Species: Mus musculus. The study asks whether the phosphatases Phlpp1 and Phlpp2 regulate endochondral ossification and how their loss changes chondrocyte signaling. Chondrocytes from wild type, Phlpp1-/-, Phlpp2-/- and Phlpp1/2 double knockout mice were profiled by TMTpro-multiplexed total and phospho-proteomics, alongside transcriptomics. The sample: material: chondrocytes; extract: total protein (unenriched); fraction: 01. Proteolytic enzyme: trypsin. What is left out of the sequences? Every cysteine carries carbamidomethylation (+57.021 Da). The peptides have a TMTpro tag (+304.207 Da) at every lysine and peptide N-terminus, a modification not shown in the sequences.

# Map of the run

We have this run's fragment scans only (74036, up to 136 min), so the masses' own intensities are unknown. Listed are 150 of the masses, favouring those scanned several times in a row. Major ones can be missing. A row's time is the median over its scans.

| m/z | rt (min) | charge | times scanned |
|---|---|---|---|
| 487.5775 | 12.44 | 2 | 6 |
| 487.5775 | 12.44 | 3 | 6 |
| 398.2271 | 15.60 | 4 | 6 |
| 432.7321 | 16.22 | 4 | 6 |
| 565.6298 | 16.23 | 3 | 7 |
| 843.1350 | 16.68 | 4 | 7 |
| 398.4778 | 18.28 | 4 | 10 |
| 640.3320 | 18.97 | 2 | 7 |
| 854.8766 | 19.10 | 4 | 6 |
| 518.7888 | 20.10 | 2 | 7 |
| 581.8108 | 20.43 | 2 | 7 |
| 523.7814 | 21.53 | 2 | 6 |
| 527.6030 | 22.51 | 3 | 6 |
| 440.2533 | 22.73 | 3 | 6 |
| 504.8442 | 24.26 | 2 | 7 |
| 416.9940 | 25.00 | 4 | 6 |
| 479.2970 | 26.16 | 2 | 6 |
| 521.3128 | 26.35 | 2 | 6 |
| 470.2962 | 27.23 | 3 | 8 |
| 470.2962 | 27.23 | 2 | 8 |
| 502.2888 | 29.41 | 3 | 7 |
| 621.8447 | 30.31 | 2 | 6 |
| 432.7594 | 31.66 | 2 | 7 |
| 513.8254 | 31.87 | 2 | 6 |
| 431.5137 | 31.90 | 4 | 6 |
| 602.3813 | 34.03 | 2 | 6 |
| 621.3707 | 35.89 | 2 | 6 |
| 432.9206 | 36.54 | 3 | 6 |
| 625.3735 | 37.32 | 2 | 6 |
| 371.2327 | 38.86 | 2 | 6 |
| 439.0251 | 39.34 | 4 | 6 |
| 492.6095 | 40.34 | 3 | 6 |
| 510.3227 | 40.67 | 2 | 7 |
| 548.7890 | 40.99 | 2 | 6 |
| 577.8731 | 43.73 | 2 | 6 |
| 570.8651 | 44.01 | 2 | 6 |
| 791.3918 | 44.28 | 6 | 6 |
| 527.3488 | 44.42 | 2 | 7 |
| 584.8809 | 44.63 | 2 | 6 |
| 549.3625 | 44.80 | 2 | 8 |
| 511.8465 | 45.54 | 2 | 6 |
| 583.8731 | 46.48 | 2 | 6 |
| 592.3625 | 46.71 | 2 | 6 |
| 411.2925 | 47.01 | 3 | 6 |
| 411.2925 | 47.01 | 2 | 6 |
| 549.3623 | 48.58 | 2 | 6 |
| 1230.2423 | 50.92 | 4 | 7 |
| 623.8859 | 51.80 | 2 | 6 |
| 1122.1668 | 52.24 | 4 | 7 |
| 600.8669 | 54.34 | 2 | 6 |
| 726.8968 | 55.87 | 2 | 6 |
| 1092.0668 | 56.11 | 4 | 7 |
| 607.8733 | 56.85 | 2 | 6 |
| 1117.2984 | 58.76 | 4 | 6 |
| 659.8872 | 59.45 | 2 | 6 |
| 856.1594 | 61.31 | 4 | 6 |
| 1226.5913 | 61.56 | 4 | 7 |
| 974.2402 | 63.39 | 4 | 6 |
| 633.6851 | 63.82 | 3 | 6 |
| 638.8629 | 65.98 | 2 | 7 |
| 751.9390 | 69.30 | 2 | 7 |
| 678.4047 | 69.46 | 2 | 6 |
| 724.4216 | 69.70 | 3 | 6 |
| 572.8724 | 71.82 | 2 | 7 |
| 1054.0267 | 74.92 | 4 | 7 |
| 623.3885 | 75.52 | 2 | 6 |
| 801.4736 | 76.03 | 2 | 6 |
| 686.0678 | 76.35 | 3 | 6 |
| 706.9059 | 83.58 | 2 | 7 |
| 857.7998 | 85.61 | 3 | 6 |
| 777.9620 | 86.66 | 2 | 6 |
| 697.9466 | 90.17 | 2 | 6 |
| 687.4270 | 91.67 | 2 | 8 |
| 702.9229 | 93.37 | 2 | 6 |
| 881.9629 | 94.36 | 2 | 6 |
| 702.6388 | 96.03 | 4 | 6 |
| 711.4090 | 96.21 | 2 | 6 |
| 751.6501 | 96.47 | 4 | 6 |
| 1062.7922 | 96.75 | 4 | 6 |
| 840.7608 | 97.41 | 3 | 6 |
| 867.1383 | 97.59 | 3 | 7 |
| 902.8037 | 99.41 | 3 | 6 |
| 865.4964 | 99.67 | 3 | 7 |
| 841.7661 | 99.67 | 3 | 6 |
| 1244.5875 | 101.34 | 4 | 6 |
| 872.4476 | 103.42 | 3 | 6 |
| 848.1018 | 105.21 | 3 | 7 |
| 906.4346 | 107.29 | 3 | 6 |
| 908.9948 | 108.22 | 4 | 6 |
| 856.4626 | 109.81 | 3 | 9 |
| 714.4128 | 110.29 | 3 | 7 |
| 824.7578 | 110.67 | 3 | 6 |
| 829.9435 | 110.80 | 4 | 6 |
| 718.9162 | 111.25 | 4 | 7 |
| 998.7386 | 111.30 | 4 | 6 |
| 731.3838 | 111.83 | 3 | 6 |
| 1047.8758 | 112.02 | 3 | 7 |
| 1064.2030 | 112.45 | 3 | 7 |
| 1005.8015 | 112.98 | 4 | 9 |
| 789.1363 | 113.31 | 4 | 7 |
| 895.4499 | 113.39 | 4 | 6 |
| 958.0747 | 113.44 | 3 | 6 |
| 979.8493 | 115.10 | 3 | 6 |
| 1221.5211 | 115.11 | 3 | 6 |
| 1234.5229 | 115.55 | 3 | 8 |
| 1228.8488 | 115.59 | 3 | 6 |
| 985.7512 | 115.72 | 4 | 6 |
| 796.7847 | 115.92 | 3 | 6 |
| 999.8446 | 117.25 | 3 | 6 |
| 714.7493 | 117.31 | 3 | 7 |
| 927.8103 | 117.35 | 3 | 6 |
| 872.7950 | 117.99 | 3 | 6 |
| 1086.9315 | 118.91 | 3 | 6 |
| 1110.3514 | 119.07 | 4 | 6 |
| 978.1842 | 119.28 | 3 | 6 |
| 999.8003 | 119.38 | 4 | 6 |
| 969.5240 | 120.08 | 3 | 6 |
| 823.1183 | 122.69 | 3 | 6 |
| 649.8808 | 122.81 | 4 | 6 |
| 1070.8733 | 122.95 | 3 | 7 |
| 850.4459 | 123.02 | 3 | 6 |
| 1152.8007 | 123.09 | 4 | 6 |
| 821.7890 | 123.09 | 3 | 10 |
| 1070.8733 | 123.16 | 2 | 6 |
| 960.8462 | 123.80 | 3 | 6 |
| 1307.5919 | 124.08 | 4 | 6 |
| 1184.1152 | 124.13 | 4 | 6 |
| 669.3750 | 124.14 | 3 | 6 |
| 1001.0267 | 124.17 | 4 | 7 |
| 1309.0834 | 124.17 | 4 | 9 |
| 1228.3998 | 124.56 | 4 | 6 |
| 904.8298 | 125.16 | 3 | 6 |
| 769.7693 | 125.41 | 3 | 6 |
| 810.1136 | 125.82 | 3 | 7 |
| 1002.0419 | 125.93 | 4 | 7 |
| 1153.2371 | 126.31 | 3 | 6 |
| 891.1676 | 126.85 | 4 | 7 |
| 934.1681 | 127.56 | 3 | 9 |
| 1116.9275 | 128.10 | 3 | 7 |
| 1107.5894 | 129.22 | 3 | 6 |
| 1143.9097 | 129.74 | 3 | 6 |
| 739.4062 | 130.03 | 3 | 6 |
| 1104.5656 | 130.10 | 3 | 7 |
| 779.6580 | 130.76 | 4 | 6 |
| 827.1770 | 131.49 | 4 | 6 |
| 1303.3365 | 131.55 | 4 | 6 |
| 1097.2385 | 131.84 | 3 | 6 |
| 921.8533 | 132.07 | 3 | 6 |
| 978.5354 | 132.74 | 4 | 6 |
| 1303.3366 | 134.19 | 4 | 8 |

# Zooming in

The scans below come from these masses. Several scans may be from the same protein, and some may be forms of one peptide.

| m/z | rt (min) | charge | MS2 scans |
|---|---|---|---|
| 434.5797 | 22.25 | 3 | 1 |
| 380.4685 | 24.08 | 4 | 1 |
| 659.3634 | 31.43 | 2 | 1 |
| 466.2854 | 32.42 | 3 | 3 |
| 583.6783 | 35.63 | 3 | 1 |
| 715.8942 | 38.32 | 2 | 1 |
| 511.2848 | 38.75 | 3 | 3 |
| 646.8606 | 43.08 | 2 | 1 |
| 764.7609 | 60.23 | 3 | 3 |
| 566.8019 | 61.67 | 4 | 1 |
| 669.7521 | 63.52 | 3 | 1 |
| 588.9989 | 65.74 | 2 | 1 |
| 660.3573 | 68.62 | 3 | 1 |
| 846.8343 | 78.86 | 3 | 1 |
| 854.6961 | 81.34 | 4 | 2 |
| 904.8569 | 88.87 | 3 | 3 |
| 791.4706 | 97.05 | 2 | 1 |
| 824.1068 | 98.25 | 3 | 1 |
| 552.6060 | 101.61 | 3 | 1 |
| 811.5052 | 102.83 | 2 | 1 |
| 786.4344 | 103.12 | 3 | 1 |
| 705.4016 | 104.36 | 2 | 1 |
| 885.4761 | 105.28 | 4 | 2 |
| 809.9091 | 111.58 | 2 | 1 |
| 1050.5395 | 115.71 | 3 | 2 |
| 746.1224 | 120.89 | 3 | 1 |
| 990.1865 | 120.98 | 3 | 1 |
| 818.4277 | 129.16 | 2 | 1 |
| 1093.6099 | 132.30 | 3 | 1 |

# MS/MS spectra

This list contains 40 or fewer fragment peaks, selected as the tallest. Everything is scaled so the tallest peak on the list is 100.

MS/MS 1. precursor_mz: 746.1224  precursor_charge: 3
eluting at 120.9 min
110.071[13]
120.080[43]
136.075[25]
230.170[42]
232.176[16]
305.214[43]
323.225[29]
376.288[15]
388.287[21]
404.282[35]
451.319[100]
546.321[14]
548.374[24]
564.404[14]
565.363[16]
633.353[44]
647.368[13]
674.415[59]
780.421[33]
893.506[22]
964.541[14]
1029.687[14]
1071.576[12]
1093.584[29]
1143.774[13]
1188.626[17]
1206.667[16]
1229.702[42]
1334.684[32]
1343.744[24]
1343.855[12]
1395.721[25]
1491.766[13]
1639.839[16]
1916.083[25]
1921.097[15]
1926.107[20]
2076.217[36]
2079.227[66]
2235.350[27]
Interpretation: VNDFLAEIFKK
How sure: 99%
Labelled peaks: 120.080: imm(F), 305.214: cleaved tag, 376.288: a1, 404.282: b1, 451.319: y1, 633.353: b3, 780.421: b4, 893.506: b5, 964.541: b6, 1093.584: b7, 1143.774: y4, 1206.667: b8, 1343.855: y6

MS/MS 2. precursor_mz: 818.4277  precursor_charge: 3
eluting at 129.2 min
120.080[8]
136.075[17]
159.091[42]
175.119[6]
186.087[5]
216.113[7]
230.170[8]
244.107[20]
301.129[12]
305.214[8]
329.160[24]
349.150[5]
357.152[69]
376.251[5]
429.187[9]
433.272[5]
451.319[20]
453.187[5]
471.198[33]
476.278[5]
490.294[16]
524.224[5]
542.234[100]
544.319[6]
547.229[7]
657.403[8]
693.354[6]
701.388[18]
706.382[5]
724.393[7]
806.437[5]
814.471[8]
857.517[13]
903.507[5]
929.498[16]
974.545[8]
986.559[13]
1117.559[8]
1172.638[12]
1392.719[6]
Interpretation: AGGPNLDMGYWESLLQQLR isolated at M+1
How sure: 99%
Labelled peaks: 136.075: imm(Y), 159.091: imm(W), 175.119: y1, 305.214: cleaved tag, 376.251: b1, 433.272: b2, 490.294: b3, 544.319: y4, 657.403: y5, 701.388: b5, 814.471: b6, 857.517: y7, 929.498: b7, 986.559: y8, 1117.559: b9, 1172.638: y9, 1392.719: y11

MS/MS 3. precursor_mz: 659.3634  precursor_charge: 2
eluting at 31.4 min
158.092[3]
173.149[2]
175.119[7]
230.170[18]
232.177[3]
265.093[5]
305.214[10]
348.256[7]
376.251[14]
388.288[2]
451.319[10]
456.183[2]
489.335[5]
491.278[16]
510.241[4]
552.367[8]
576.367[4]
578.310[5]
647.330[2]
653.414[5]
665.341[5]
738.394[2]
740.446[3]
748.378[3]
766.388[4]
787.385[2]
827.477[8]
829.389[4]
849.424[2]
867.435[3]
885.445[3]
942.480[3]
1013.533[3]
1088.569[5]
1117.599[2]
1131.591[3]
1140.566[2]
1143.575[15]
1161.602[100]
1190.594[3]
Interpretation: ALSSQH(ox)QAR
How sure: 60%
Labelled peaks: 158.092: y1-NH3, 175.119: y1, 305.214: cleaved tag, 348.256: a1, 376.251: b1, 489.335: b2, 510.241: y4-NH3, 576.367: b3, 829.389: y7, 942.480: y8

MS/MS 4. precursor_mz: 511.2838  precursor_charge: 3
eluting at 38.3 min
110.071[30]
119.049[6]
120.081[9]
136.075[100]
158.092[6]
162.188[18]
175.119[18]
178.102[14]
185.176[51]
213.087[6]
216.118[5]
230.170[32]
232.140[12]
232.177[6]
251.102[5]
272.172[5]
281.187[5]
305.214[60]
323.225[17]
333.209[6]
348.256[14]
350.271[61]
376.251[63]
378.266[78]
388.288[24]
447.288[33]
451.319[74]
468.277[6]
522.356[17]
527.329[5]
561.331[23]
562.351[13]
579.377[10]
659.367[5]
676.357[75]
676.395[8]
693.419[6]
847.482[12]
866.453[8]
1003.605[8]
Interpretation: AANDYNQK
How sure: 99%
Labelled peaks: 136.075: imm(Y), 305.214: cleaved tag, 348.256: a1, 376.251: b1, 447.288: b2, 451.319: y1, 561.331: b3, 562.351: y2-NH3, 579.377: y2, 676.357: b4, 676.395: y3-NH3, 693.419: y3

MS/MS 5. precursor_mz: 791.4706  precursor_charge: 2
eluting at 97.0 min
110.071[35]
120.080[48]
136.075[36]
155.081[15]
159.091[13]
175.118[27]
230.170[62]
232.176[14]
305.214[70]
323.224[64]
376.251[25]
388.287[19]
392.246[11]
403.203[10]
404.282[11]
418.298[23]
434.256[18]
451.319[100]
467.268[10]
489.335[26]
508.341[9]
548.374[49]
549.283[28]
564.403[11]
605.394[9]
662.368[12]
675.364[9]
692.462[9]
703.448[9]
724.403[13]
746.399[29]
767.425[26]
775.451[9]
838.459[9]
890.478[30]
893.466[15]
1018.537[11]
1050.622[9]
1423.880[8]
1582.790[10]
Interpretation: EDLLDQLK
How sure: 99%
Labelled peaks: 305.214: cleaved tag, 434.256: b1, 451.319: y1, 549.283: b2, 564.403: y2, 662.368: b3, 692.462: y3, 775.451: b4, 890.478: b5, 1018.537: b6

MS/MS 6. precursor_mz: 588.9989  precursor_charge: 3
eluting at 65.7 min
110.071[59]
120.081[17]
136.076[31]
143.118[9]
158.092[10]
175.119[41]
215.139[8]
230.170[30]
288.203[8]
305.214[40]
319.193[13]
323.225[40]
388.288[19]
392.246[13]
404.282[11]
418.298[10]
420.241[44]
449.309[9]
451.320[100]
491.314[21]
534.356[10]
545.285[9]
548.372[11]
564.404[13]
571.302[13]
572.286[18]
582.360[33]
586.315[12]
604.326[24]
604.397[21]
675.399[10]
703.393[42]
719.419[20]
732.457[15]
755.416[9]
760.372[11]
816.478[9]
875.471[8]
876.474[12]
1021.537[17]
Interpretation: DPSVIETHMK
How sure: 99%
Labelled peaks: 110.071: imm(H), 305.214: cleaved tag, 392.246: a1, 420.241: b1, 451.320: y1, 582.360: y2, 586.315: b3-H2O, 604.326: b3, 675.399: a4, 703.393: b4, 719.419: y3, 816.478: b5

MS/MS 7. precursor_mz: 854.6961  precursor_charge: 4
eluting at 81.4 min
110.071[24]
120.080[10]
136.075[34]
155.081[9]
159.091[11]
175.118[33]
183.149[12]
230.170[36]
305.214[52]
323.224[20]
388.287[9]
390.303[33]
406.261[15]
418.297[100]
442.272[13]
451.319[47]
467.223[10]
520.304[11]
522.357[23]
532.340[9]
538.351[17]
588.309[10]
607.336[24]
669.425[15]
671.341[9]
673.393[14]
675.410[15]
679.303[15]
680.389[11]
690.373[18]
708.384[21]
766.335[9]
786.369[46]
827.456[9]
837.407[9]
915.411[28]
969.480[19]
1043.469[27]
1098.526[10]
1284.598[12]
Interpretation: IPPGPSQDSVYSDPLGSTPAGAGEGVHSK
How sure: 60%
Labelled peaks: 110.071: imm(H), 136.075: imm(Y), 305.214: cleaved tag, 390.303: a1, 418.297: b1, 451.319: y1, 467.223: internal-PGPSQ, 538.351: y2, 669.425: b4, 675.410: y3

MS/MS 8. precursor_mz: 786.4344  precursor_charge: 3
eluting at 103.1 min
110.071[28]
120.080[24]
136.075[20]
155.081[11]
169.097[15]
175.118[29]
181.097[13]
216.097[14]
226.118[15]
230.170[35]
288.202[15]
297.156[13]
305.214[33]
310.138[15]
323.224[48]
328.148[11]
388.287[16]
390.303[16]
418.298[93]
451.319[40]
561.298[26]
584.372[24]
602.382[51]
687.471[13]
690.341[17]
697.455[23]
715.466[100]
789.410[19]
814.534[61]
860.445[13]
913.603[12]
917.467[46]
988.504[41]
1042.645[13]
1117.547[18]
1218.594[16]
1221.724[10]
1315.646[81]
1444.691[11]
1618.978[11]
Interpretation: LPSIVVEPTEAGAVESGELR
How sure: 99%
Labelled peaks: 175.118: y1, 288.202: y2, 305.214: cleaved tag, 310.138: internal-EPT-H2O, 328.148: internal-EPT, 390.303: a1, 418.298: b1, 561.298: y5, 584.372: b3-H2O, 602.382: b3, 687.471: a4, 690.341: y6, 697.455: b4-H2O, 715.466: b4, 789.410: y7, 814.534: b5, 860.445: y8, 913.603: b6, 917.467: y9, 988.504: y10, 1042.645: b7, 1117.547: y11, 1218.594: y12, 1315.646: y13, 1444.691: y14

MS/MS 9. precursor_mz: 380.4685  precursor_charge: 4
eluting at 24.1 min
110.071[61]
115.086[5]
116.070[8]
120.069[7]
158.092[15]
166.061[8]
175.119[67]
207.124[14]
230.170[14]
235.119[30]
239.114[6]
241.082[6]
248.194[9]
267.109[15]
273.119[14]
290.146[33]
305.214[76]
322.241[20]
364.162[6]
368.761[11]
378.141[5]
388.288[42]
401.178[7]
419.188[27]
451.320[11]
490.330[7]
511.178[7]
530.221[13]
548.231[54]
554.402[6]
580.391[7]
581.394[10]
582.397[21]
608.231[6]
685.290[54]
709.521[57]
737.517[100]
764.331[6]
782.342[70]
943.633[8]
Interpretation: KPHEEDR
How sure: 99%
Labelled peaks: 110.071: imm(H), 158.092: y1-NH3, 175.119: y1, 207.124: internal-PH-CO, 235.119: internal-PH, 239.114: internal-HE-CO, 267.109: internal-HE, 273.119: y2-NH3, 290.146: y2, 305.214: cleaved tag, 364.162: internal-PHE, 401.178: y3-H2O, 419.188: y3, 511.178: internal-HEED, 530.221: y4-H2O, 548.231: y4, 608.231: internal-PHEED, 685.290: y5, 709.521: a1, 737.517: b1, 764.331: y6-H2O, 782.342: y6, 943.633: a3

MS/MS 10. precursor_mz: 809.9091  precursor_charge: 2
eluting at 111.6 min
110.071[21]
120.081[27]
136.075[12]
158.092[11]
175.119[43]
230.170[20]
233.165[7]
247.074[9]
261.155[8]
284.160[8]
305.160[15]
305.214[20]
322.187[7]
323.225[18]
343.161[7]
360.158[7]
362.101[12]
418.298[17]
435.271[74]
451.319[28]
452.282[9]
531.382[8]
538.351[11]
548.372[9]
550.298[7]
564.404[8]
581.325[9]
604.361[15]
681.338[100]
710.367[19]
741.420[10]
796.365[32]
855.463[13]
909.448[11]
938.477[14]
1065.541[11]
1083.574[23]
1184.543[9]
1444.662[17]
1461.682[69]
Interpretation: FEELN(deam)MDLFR
How sure: 99%
Labelled peaks: 120.081: imm(F), 158.092: y1-NH3, 175.119: y1, 247.074: internal-N(deam)M, 305.160: y2-NH3, 305.214: cleaved tag, 322.187: y2, 360.158: internal-LN(deam)M, 362.101: internal-N(deam)MD, 435.271: y3, 452.282: b1, 550.298: y4, 581.325: b2, 681.338: y5, 710.367: b3, 796.365: y6, 909.448: y7, 938.477: b5, 1184.543: b7

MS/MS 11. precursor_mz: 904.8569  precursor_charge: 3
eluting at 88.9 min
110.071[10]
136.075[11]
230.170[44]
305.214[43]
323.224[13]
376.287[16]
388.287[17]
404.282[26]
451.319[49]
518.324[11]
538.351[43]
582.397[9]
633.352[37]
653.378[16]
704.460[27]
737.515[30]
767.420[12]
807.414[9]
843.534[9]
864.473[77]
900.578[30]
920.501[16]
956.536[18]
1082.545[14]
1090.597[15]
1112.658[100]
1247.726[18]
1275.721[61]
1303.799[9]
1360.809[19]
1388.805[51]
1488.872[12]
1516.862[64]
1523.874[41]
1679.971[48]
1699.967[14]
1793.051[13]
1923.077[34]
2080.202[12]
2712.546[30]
Interpretation: VNN(deam)SSLIGVGYTQTLRPGVK
How sure: 98%
Labelled peaks: 136.075: imm(Y), 305.214: cleaved tag, 376.287: a1, 404.282: b1, 451.319: y1, 518.324: b2, 633.352: b3, 704.460: y4, 807.414: b5, 843.534: y5-NH3, 920.501: b6, 1090.597: b8, 1303.799: y9, 1523.874: y11, 1679.971: y13, 1793.051: y14, 2080.202: y17, 2712.546: precursor

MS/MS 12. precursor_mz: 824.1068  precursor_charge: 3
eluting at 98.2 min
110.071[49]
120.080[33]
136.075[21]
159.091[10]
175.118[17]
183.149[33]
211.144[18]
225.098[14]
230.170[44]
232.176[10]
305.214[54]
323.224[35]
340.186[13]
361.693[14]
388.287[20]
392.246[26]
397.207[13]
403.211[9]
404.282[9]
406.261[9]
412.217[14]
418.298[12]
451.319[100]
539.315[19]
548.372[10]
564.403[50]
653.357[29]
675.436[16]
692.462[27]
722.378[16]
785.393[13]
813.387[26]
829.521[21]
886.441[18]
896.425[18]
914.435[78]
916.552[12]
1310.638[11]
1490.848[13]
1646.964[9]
Interpretation: SFNCTPIEGMLSHQLK
How sure: 99%
Labelled peaks: 110.071: imm(H), 120.080: imm(F), 183.149: internal-PI-CO, 211.144: internal-PI, 225.098: internal-SH, 305.214: cleaved tag, 340.186: internal-PIE, 392.246: b1, 397.207: internal-PIEG, 451.319: y1, 539.315: b2, 564.403: y2, 653.357: b3, 675.436: y3-NH3, 692.462: y3, 785.393: a4, 813.387: b4, 829.521: y4, 886.441: a5, 896.425: b5-H2O, 914.435: b5, 916.552: y5, 1310.638: b9

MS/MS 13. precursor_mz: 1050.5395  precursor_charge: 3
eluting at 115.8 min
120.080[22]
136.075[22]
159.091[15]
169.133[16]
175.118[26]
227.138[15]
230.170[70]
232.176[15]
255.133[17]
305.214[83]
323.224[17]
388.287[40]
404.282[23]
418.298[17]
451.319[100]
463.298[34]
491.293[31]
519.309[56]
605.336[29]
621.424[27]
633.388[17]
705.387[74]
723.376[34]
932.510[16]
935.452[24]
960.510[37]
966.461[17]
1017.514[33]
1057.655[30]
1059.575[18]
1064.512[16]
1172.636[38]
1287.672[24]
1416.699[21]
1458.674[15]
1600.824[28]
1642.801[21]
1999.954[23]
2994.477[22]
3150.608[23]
Interpretation: WNTDNTLGTEIAIEDQICQGLK plus a sodium ion in place of a proton (+21.982 Da), site not determined
How sure: 40%
Labelled peaks: 159.091: imm(W), 305.214: cleaved tag, 451.319: y1, 463.298: a1, 491.293: b1, 605.336: b2, 621.424: y3, 935.452: b5, 1287.672: y8, 1416.699: y9, 1600.824: y11, 1999.954: b15

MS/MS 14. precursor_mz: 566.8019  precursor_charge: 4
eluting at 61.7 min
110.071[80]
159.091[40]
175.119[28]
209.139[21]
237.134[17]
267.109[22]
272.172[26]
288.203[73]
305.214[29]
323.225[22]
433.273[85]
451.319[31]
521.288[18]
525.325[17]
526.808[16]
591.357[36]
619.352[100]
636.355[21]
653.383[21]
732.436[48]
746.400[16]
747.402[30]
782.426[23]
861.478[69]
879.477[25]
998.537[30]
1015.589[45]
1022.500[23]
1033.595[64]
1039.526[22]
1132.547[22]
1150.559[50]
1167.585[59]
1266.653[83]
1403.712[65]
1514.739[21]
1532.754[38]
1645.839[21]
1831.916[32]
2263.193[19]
Interpretation: QWLEHVQQEEQPRPR
How sure: 99%
Labelled peaks: 110.071: imm(H), 159.091: imm(W), 175.119: y1, 209.139: internal-HV-CO, 237.134: internal-HV, 267.109: internal-EH, 272.172: y2, 305.214: cleaved tag, 433.273: b1, 525.325: y4, 591.357: a2, 619.352: b2, 636.355: y5-NH3, 653.383: y5, 732.436: b3, 782.426: y6, 861.478: b4, 998.537: b5, 1022.500: y8-NH3, 1039.526: y8, 1150.559: y9-NH3, 1167.585: y9, 1266.653: y10, 1403.712: y11, 1514.739: y12-H2O, 1532.754: y12, 1645.839: y13, 1831.916: y14

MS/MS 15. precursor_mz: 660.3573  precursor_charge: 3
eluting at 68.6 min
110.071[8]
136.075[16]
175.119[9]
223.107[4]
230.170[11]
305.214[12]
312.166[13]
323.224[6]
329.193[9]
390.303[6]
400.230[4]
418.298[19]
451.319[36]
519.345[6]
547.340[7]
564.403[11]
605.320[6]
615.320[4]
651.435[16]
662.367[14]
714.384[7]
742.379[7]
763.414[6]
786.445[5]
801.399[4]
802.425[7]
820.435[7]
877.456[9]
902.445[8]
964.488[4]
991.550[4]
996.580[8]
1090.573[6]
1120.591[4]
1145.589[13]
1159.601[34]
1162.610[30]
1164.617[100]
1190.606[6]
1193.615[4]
Interpretation: IEDTGGSGGSYSIK
How sure: 99%
Labelled peaks: 136.075: imm(Y), 305.214: cleaved tag, 390.303: a1, 418.298: b1, 451.319: y1, 519.345: a2, 547.340: b2, 564.403: y2, 651.435: y3, 662.367: b3, 763.414: b4, 802.425: b5-H2O, 820.435: b5, 877.456: b6, 964.488: b7
Probable co-eluting peptide: LTWSQAPGR, 2+, precursor 660.37. Ions: 175.119: y1, 329.193: y3, 400.230: y4, 615.320: y6, 801.399: y7, 902.445: y8, 991.550: b6

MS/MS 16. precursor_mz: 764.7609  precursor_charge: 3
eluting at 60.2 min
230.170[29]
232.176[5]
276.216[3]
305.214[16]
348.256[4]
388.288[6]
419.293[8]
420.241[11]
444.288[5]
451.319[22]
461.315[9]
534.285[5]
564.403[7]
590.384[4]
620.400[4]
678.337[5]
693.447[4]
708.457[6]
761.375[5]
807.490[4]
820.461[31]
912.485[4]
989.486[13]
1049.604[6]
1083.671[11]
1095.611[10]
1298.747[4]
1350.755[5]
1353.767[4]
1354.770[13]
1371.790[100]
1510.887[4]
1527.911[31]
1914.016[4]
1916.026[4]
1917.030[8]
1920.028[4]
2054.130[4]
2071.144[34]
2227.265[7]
Interpretation: DNSGM(ox)IDKNELK
How sure: 90%
Labelled peaks: 305.214: cleaved tag, 420.241: b1, 451.319: y1, 534.285: b2, 564.403: y2, 620.400: y5^2+, 678.337: b4, 693.447: y3, 761.375: b5-CH4SO, 807.490: y4, 989.486: b7-CH4SO

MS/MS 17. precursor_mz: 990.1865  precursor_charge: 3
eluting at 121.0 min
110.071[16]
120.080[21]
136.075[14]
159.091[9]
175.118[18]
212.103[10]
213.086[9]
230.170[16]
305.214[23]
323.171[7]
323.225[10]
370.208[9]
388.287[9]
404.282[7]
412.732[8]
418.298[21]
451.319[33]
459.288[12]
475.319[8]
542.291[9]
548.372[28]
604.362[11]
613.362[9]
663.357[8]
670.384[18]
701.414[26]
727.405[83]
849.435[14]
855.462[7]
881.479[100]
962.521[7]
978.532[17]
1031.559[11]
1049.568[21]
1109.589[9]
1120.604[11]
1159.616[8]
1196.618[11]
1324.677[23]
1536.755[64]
Interpretation: PGPGGGPGPAAGAALPDQSFLWNVFQR
How sure: 99%
Labelled peaks: 120.080: imm(F), 159.091: imm(W), 175.118: y1, 212.103: internal-GPG, 213.086: internal-PD, 305.214: cleaved tag, 323.171: internal-PGPA, 459.288: b2, 613.362: b4, 663.357: y5, 670.384: b5, 727.405: b6, 849.435: y6, 881.479: b8, 962.521: y7, 978.532: b9, 1031.559: b10-H2O, 1049.568: b10, 1109.589: y8, 1120.604: b11, 1159.616: b12-H2O, 1196.618: y9, 1324.677: y10, 1536.755: y12

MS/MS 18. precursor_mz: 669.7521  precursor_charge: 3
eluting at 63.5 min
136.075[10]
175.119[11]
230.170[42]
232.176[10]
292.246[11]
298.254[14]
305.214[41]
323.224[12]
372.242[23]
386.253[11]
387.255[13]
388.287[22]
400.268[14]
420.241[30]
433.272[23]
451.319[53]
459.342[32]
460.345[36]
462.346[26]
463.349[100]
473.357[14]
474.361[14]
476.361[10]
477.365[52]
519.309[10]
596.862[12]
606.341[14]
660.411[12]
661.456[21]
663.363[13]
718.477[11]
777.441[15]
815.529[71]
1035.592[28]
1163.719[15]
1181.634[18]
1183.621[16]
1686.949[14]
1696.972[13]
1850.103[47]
Interpretation: DVSGPKPGPLK
How sure: 99%
Labelled peaks: 305.214: cleaved tag, 420.241: b1, 451.319: y1, 519.309: b2, 596.862: b6^2+, 606.341: b3, 661.456: y3, 663.363: b4, 718.477: y4, 815.529: y5

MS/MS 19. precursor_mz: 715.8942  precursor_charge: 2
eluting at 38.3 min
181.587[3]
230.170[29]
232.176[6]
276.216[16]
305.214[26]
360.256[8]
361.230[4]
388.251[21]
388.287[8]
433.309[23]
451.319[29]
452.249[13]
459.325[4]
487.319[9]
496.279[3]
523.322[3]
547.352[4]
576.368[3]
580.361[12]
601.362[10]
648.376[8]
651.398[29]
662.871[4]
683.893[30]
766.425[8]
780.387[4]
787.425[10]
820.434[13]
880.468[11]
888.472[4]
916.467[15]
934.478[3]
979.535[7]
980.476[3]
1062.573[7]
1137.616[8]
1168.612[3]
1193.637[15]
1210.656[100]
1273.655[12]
Interpretation: M(ox)VNDAEK
How sure: 99%
Labelled peaks: 305.214: cleaved tag, 433.309: y1-H2O, 451.319: y1, 452.249: b1, 487.319: b2-CH4SO, 523.322: a2, 580.361: y2, 601.362: b3-CH4SO, 651.398: y3, 683.893: precursor-CH4SO^2+, 766.425: y4, 780.387: b4, 787.425: b5-CH4SO, 880.468: y5, 916.467: b6-CH4SO, 979.535: y6

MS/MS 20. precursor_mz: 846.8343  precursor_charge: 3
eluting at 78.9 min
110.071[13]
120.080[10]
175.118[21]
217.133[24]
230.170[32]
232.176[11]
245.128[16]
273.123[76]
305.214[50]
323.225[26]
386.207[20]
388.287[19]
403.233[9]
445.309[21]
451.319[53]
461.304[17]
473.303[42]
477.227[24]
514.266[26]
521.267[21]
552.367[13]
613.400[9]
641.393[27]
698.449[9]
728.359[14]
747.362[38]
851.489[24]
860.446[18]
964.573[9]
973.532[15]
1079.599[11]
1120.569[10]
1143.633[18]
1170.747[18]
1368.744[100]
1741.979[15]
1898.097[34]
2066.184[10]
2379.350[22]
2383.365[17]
Interpretation: PAPAPKPQGLILPESGTTR
How sure: 99%
Labelled peaks: 175.118: y1, 305.214: cleaved tag, 445.309: a2, 473.303: b2, 521.267: y5, 613.400: a4, 641.393: b4, 698.449: internal-PAPK, 747.362: y7, 860.446: y8, 973.532: y9, 1143.633: y11, 1170.747: b6, 1368.744: y13, 1898.097: y15, 2066.184: y17

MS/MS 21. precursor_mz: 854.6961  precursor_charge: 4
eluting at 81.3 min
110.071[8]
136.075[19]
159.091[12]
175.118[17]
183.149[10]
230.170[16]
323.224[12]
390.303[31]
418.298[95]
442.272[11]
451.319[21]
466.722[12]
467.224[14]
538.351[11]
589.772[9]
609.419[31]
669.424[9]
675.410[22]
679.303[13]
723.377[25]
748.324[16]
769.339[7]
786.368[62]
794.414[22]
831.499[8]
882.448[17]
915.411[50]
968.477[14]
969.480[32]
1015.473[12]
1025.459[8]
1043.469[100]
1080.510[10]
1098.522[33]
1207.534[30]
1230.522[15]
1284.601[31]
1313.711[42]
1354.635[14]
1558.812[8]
Interpretation: IPPGPSQDSVYSDPLGSTPAGAGEGVHSK
How sure: 90%
Labelled peaks: 110.071: imm(H), 136.075: imm(Y), 390.303: a1, 418.298: b1, 451.319: y1, 467.224: internal-PGPSQ, 538.351: y2, 669.424: b4, 675.410: y3, 831.499: y5, 1313.711: y11, 1558.812: y14

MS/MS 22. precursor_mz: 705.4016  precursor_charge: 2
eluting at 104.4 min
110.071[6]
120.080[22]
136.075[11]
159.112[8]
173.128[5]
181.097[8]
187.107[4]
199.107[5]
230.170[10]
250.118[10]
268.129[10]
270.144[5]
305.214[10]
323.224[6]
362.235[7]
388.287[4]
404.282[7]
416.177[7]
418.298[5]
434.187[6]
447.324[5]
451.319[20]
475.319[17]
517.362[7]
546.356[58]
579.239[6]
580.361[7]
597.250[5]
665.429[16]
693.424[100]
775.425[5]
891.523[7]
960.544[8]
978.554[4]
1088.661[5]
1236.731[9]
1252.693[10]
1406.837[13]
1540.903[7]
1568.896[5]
Interpretation: GIAFPTSISVN
How sure: 99%
Labelled peaks: 120.080: imm(F), 159.112: internal-SV-CO, 181.097: internal-PT-H2O, 187.107: internal-SV, 199.107: internal-PT, 305.214: cleaved tag, 362.235: b1, 447.324: a2, 475.319: b2, 546.356: b3, 665.429: a4, 693.424: b4, 891.523: b6, 960.544: b7-H2O, 978.554: b7

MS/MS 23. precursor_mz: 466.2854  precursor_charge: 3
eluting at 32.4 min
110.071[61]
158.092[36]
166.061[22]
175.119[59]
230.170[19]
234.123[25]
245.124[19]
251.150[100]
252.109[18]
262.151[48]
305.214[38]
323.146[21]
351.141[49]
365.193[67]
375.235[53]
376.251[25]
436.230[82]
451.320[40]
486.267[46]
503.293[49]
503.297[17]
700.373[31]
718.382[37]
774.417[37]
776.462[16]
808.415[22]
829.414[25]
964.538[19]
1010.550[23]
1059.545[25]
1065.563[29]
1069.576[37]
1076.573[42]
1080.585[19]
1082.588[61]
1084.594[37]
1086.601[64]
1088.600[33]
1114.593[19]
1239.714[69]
Interpretation: AVRDEAK
How sure: 60%
Other contenders: SKVPDSR - 20%
The fragments do not clearly separate these candidates.
Labelled peaks under the best match: 305.214: cleaved tag, 376.251: b1, 451.320: y1

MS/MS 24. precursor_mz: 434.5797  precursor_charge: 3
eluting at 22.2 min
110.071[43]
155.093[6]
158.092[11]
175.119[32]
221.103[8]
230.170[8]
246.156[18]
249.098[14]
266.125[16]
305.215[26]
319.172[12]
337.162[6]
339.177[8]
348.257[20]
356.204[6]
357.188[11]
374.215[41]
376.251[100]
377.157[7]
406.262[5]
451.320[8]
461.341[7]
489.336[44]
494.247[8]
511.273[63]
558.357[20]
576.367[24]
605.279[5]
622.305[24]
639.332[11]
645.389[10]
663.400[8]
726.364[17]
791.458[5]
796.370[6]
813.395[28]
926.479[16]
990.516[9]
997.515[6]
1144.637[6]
Interpretation: ALSSQHQAR
How sure: 99%
Labelled peaks: 110.071: imm(H), 158.092: y1-NH3, 175.119: y1, 246.156: y2, 266.125: internal-QH, 305.215: cleaved tag, 337.162: internal-HQA, 348.257: a1, 356.204: y3-H2O, 357.188: y3-NH3, 374.215: y3, 376.251: b1, 461.341: a2, 489.336: b2, 494.247: y4-NH3, 511.273: y4, 558.357: b3-H2O, 576.367: b3, 622.305: y5-NH3, 639.332: y5, 645.389: b4-H2O, 663.400: b4, 726.364: y6, 791.458: b5, 796.370: y7-NH3, 813.395: y7, 926.479: y8

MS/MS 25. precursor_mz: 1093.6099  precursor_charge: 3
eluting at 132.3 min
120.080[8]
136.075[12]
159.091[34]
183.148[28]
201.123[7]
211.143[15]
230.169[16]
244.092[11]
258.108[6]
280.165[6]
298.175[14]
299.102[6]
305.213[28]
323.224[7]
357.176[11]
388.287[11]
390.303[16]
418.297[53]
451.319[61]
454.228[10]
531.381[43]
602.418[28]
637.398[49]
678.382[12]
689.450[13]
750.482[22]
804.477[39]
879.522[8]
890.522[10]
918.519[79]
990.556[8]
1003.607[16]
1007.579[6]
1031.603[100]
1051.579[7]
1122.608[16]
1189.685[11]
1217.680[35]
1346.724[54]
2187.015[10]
Interpretation: IIASDNLWEPISSSLLLDQELWK
How sure: 99%
Labelled peaks: 159.091: imm(W), 183.148: internal-PI-CO, 201.123: internal-IS, 211.143: internal-PI, 244.092: internal-DQ, 258.108: internal-QE, 280.165: internal-PIS-H2O, 298.175: internal-PIS, 305.213: cleaved tag, 357.176: internal-LDQ, 390.303: a1, 418.297: b1, 451.319: y1, 531.381: b2, 602.418: b3, 637.398: y2, 689.450: b4, 750.482: y3, 804.477: b5, 879.522: y4, 890.522: a6, 918.519: b6, 990.556: y5-NH3, 1003.607: a7, 1007.579: y5, 1031.603: b7, 1122.608: y6, 1189.685: a8, 1217.680: b8, 1346.724: b9

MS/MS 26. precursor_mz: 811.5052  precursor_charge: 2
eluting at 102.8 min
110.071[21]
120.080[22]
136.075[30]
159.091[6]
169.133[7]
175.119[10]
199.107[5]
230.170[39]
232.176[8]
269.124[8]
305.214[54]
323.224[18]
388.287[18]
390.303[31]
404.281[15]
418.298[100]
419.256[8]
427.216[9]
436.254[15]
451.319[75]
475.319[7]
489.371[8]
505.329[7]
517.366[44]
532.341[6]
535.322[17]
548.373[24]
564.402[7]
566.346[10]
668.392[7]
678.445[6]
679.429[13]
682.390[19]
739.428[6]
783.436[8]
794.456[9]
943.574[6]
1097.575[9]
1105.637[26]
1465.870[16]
Interpretation: LVPTLDLDK
How sure: 99%
Labelled peaks: 199.107: internal-PT, 305.214: cleaved tag, 390.303: a1, 418.298: b1, 427.216: internal-PTLD, 451.319: y1, 489.371: a2, 517.366: b2, 566.346: y2, 679.429: y3, 794.456: y4, 943.574: b6, 1105.637: y7

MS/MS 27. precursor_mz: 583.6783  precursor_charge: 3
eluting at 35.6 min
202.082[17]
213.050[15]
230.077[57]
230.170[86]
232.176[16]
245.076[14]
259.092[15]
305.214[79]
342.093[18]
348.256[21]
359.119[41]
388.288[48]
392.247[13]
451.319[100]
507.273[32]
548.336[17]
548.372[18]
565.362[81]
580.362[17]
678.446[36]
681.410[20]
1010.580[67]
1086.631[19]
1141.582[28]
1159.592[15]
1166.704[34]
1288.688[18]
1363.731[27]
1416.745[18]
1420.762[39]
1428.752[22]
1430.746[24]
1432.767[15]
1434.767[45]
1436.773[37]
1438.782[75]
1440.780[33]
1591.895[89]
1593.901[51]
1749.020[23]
Interpretation: SDKETEK
How sure: 90%
Labelled peaks: 305.214: cleaved tag, 392.247: b1, 451.319: y1, 507.273: b2, 580.362: y2, 681.410: y3, 1749.020: precursor

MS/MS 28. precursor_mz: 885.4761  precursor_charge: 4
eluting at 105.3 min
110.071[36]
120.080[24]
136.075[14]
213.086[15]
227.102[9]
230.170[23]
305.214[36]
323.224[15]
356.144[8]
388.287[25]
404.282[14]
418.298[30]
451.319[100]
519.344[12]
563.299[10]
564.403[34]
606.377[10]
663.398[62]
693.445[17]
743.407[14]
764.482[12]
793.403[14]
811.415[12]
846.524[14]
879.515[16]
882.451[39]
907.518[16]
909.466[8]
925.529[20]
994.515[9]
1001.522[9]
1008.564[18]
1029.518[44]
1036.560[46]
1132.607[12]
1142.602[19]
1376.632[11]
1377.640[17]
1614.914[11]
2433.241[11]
Interpretation: ITSGPFEPDLYKSEMEVQDAELK
How sure: 99%
Labelled peaks: 120.080: imm(F), 136.075: imm(Y), 213.086: internal-PD, 227.102: internal-EP, 305.214: cleaved tag, 418.298: b1, 451.319: y1, 519.344: b2, 564.403: y2, 606.377: b3, 663.398: b4, 693.445: y3, 764.482: y4, 879.515: y5, 907.518: b6, 1008.564: a7, 1036.560: b7, 2433.241: b16
Probable co-eluting peptide: EEFTAFLHPEEYDYMK, 3+, precursor 886.44. Ions: 563.299: b2, 811.415: b4, 882.451: b5, 1029.518: b6, 1142.602: b7

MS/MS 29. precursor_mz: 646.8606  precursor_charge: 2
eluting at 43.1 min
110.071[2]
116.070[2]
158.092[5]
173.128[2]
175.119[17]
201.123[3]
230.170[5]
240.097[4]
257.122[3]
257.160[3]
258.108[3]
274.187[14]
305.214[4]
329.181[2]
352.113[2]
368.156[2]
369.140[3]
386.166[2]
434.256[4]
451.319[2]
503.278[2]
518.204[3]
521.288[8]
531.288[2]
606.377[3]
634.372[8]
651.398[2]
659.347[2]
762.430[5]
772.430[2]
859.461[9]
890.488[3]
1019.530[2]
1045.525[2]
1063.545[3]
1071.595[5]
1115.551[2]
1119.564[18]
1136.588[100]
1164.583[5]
Interpretation: ESLQQEVR
How sure: 99%
Labelled peaks: 158.092: y1-NH3, 175.119: y1, 257.160: y2-NH3, 274.187: y2, 305.214: cleaved tag, 329.181: internal-SLQ, 368.156: internal-QQE-H2O, 386.166: internal-QQE, 434.256: b1, 503.278: b2-H2O, 521.288: b2, 531.288: y4, 606.377: a3, 634.372: b3, 659.347: y5, 762.430: b4, 772.430: y6, 859.461: y7, 890.488: b5, 1019.530: b6

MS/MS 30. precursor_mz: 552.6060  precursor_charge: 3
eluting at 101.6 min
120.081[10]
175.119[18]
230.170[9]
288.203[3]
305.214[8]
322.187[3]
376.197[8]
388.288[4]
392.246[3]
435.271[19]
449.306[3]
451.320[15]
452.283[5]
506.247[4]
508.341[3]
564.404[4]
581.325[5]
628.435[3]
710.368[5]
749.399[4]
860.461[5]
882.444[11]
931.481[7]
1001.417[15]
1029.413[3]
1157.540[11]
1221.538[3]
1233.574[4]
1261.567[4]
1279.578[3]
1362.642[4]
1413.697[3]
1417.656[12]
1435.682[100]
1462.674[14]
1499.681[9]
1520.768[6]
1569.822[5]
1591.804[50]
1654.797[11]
Relative to scan 10, the neutral mass is about 36.99 Da heavier. Recurring here: that scan's b1, b2, b3, y1, y2 and y3. Moved by the same mass: scan 10's b7 to 1221.538.
Interpretation: FEELNM(ox)DLFR, carrying a sodium ion in place of a proton (+21.982 Da) at an undetermined site
How sure: 90%
Labelled peaks: 120.081: imm(F), 175.119: y1, 305.214: cleaved tag, 322.187: y2, 435.271: y3, 452.283: b1, 581.325: b2, 710.368: b3, 882.444: y7-CH4SO, 1157.540: b7-CH4SO, 1221.538: b7

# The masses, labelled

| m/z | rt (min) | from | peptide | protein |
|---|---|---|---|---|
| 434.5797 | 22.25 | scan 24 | ALSSQHQAR | Hspa5 |
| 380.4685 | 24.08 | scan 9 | KPHEEDR | Itsn1 |
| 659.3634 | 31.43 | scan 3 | ALSSQH(ox)QAR (uncertain) | Hspa5, if the peptide is right |
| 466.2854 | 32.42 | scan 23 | AVRDEAK (uncertain) | Ckap5, if the peptide is right |
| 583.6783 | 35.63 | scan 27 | SDKETEK | Ckap5 |
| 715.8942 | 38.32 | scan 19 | M(ox)VNDAEK | Hspa5 |
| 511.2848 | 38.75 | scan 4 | AANDYNQK | Dcaf13 |
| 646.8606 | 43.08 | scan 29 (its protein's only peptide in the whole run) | ESLQQEVR | Tbc1d2b (rests on one peptide) |
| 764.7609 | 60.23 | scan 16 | DNSGM(ox)IDKNELK | Pdcd6 |
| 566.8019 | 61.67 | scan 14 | QWLEHVQQEEQPRPR | Itsn1 |
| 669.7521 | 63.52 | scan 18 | DVSGPKPGPLK | Ckap5 |
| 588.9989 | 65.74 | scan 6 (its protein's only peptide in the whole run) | DPSVIETHMK | Manea (rests on one peptide) |
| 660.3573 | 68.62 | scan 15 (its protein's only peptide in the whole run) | IEDTGGSGGSYSIK | Becn1 (rests on one peptide) |
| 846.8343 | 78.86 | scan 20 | PAPAPKPQGLILPESGTTR | Dok1 |
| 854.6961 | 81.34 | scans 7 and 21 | IPPGPSQDSVYSDPLGSTPAGAGEGVHSK | Dok1 |
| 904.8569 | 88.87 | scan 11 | VNN(deam)SSLIGVGYTQTLRPGVK | Vdac2 |
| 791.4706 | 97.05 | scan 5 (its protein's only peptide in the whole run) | EDLLDQLK | Nkrf (rests on one peptide) |
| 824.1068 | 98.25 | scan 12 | SFNCTPIEGMLSHQLK | Pa2g4 |
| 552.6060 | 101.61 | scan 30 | FEELNM(ox)DLFR, carrying a sodium ion in place of a proton (+21.982 Da) at an undetermined site | Hspa5 |
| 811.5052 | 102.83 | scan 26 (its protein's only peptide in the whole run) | LVPTLDLDK | Atg7 (rests on one peptide) |
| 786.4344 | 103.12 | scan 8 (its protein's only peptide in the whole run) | LPSIVVEPTEAGAVESGELR | Lbhd2 (rests on one peptide) |
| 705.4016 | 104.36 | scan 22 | GIAFPTSISVN | Pa2g4 |
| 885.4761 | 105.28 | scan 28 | ITSGPFEPDLYKSEMEVQDAELK | Pa2g4 |
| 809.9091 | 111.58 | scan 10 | FEELN(deam)MDLFR | Hspa5 |
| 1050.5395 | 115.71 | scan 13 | WNTDNTLGTEIAIEDQICQGLK, carrying a sodium ion in place of a proton (+21.982 Da) at an undetermined site (only a guess) | Vdac2, if the peptide is right |
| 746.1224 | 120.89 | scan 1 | VNDFLAEIFKK | Ckap5 |
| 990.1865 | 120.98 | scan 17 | PGPGGGPGPAAGAALPDQSFLWNVFQR | Pdcd6 |
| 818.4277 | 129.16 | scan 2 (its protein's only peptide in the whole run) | AGGPNLDMGYWESLLQQLR isolated at M+1 | Cactin (rests on one peptide) |
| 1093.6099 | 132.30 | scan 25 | IIASDNLWEPISSSLLLDQELWK | Galc |

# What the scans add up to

- Scans 1, 18 and 27: 3 peptides of Cytoskeleton-associated protein 5 (Ckap5, A2AGT5). These scans cover residues 534-544, 1809-1815 and 1829-1839 of its 2032 residues. Scan 23 may belong here too.
- Scans 9 and 14: 2 peptides of Intersectin-1 (Itsn1, Q9Z0R4). These scans cover residues 658-679 of its 1714 residues.
- Scans 10, 19, 24 and 30: 3 peptides of Endoplasmic reticulum chaperone BiP (Hspa5, P20029). These scans cover residues 299-307, 328-337 and 542-548 of its 655 residues. Scan 3 may belong here too.
- Scans 12, 22 and 28: 3 peptides of Proliferation-associated protein 2G4 (Pa2g4, P50580). These scans cover residues 73-83, 176-191 and 333-355 of its 394 residues.
- Scans 16 and 17: 2 peptides of Programmed cell death protein 6 (Pdcd6, P12815). These scans cover residues 8-34 and 105-116 of its 191 residues.
- Scans 20 and 21: 2 peptides of Docking protein 1 (Dok1, P97465). These scans cover residues 304-332 and 418-436 of its 482 residues. Scan 7 may belong here too.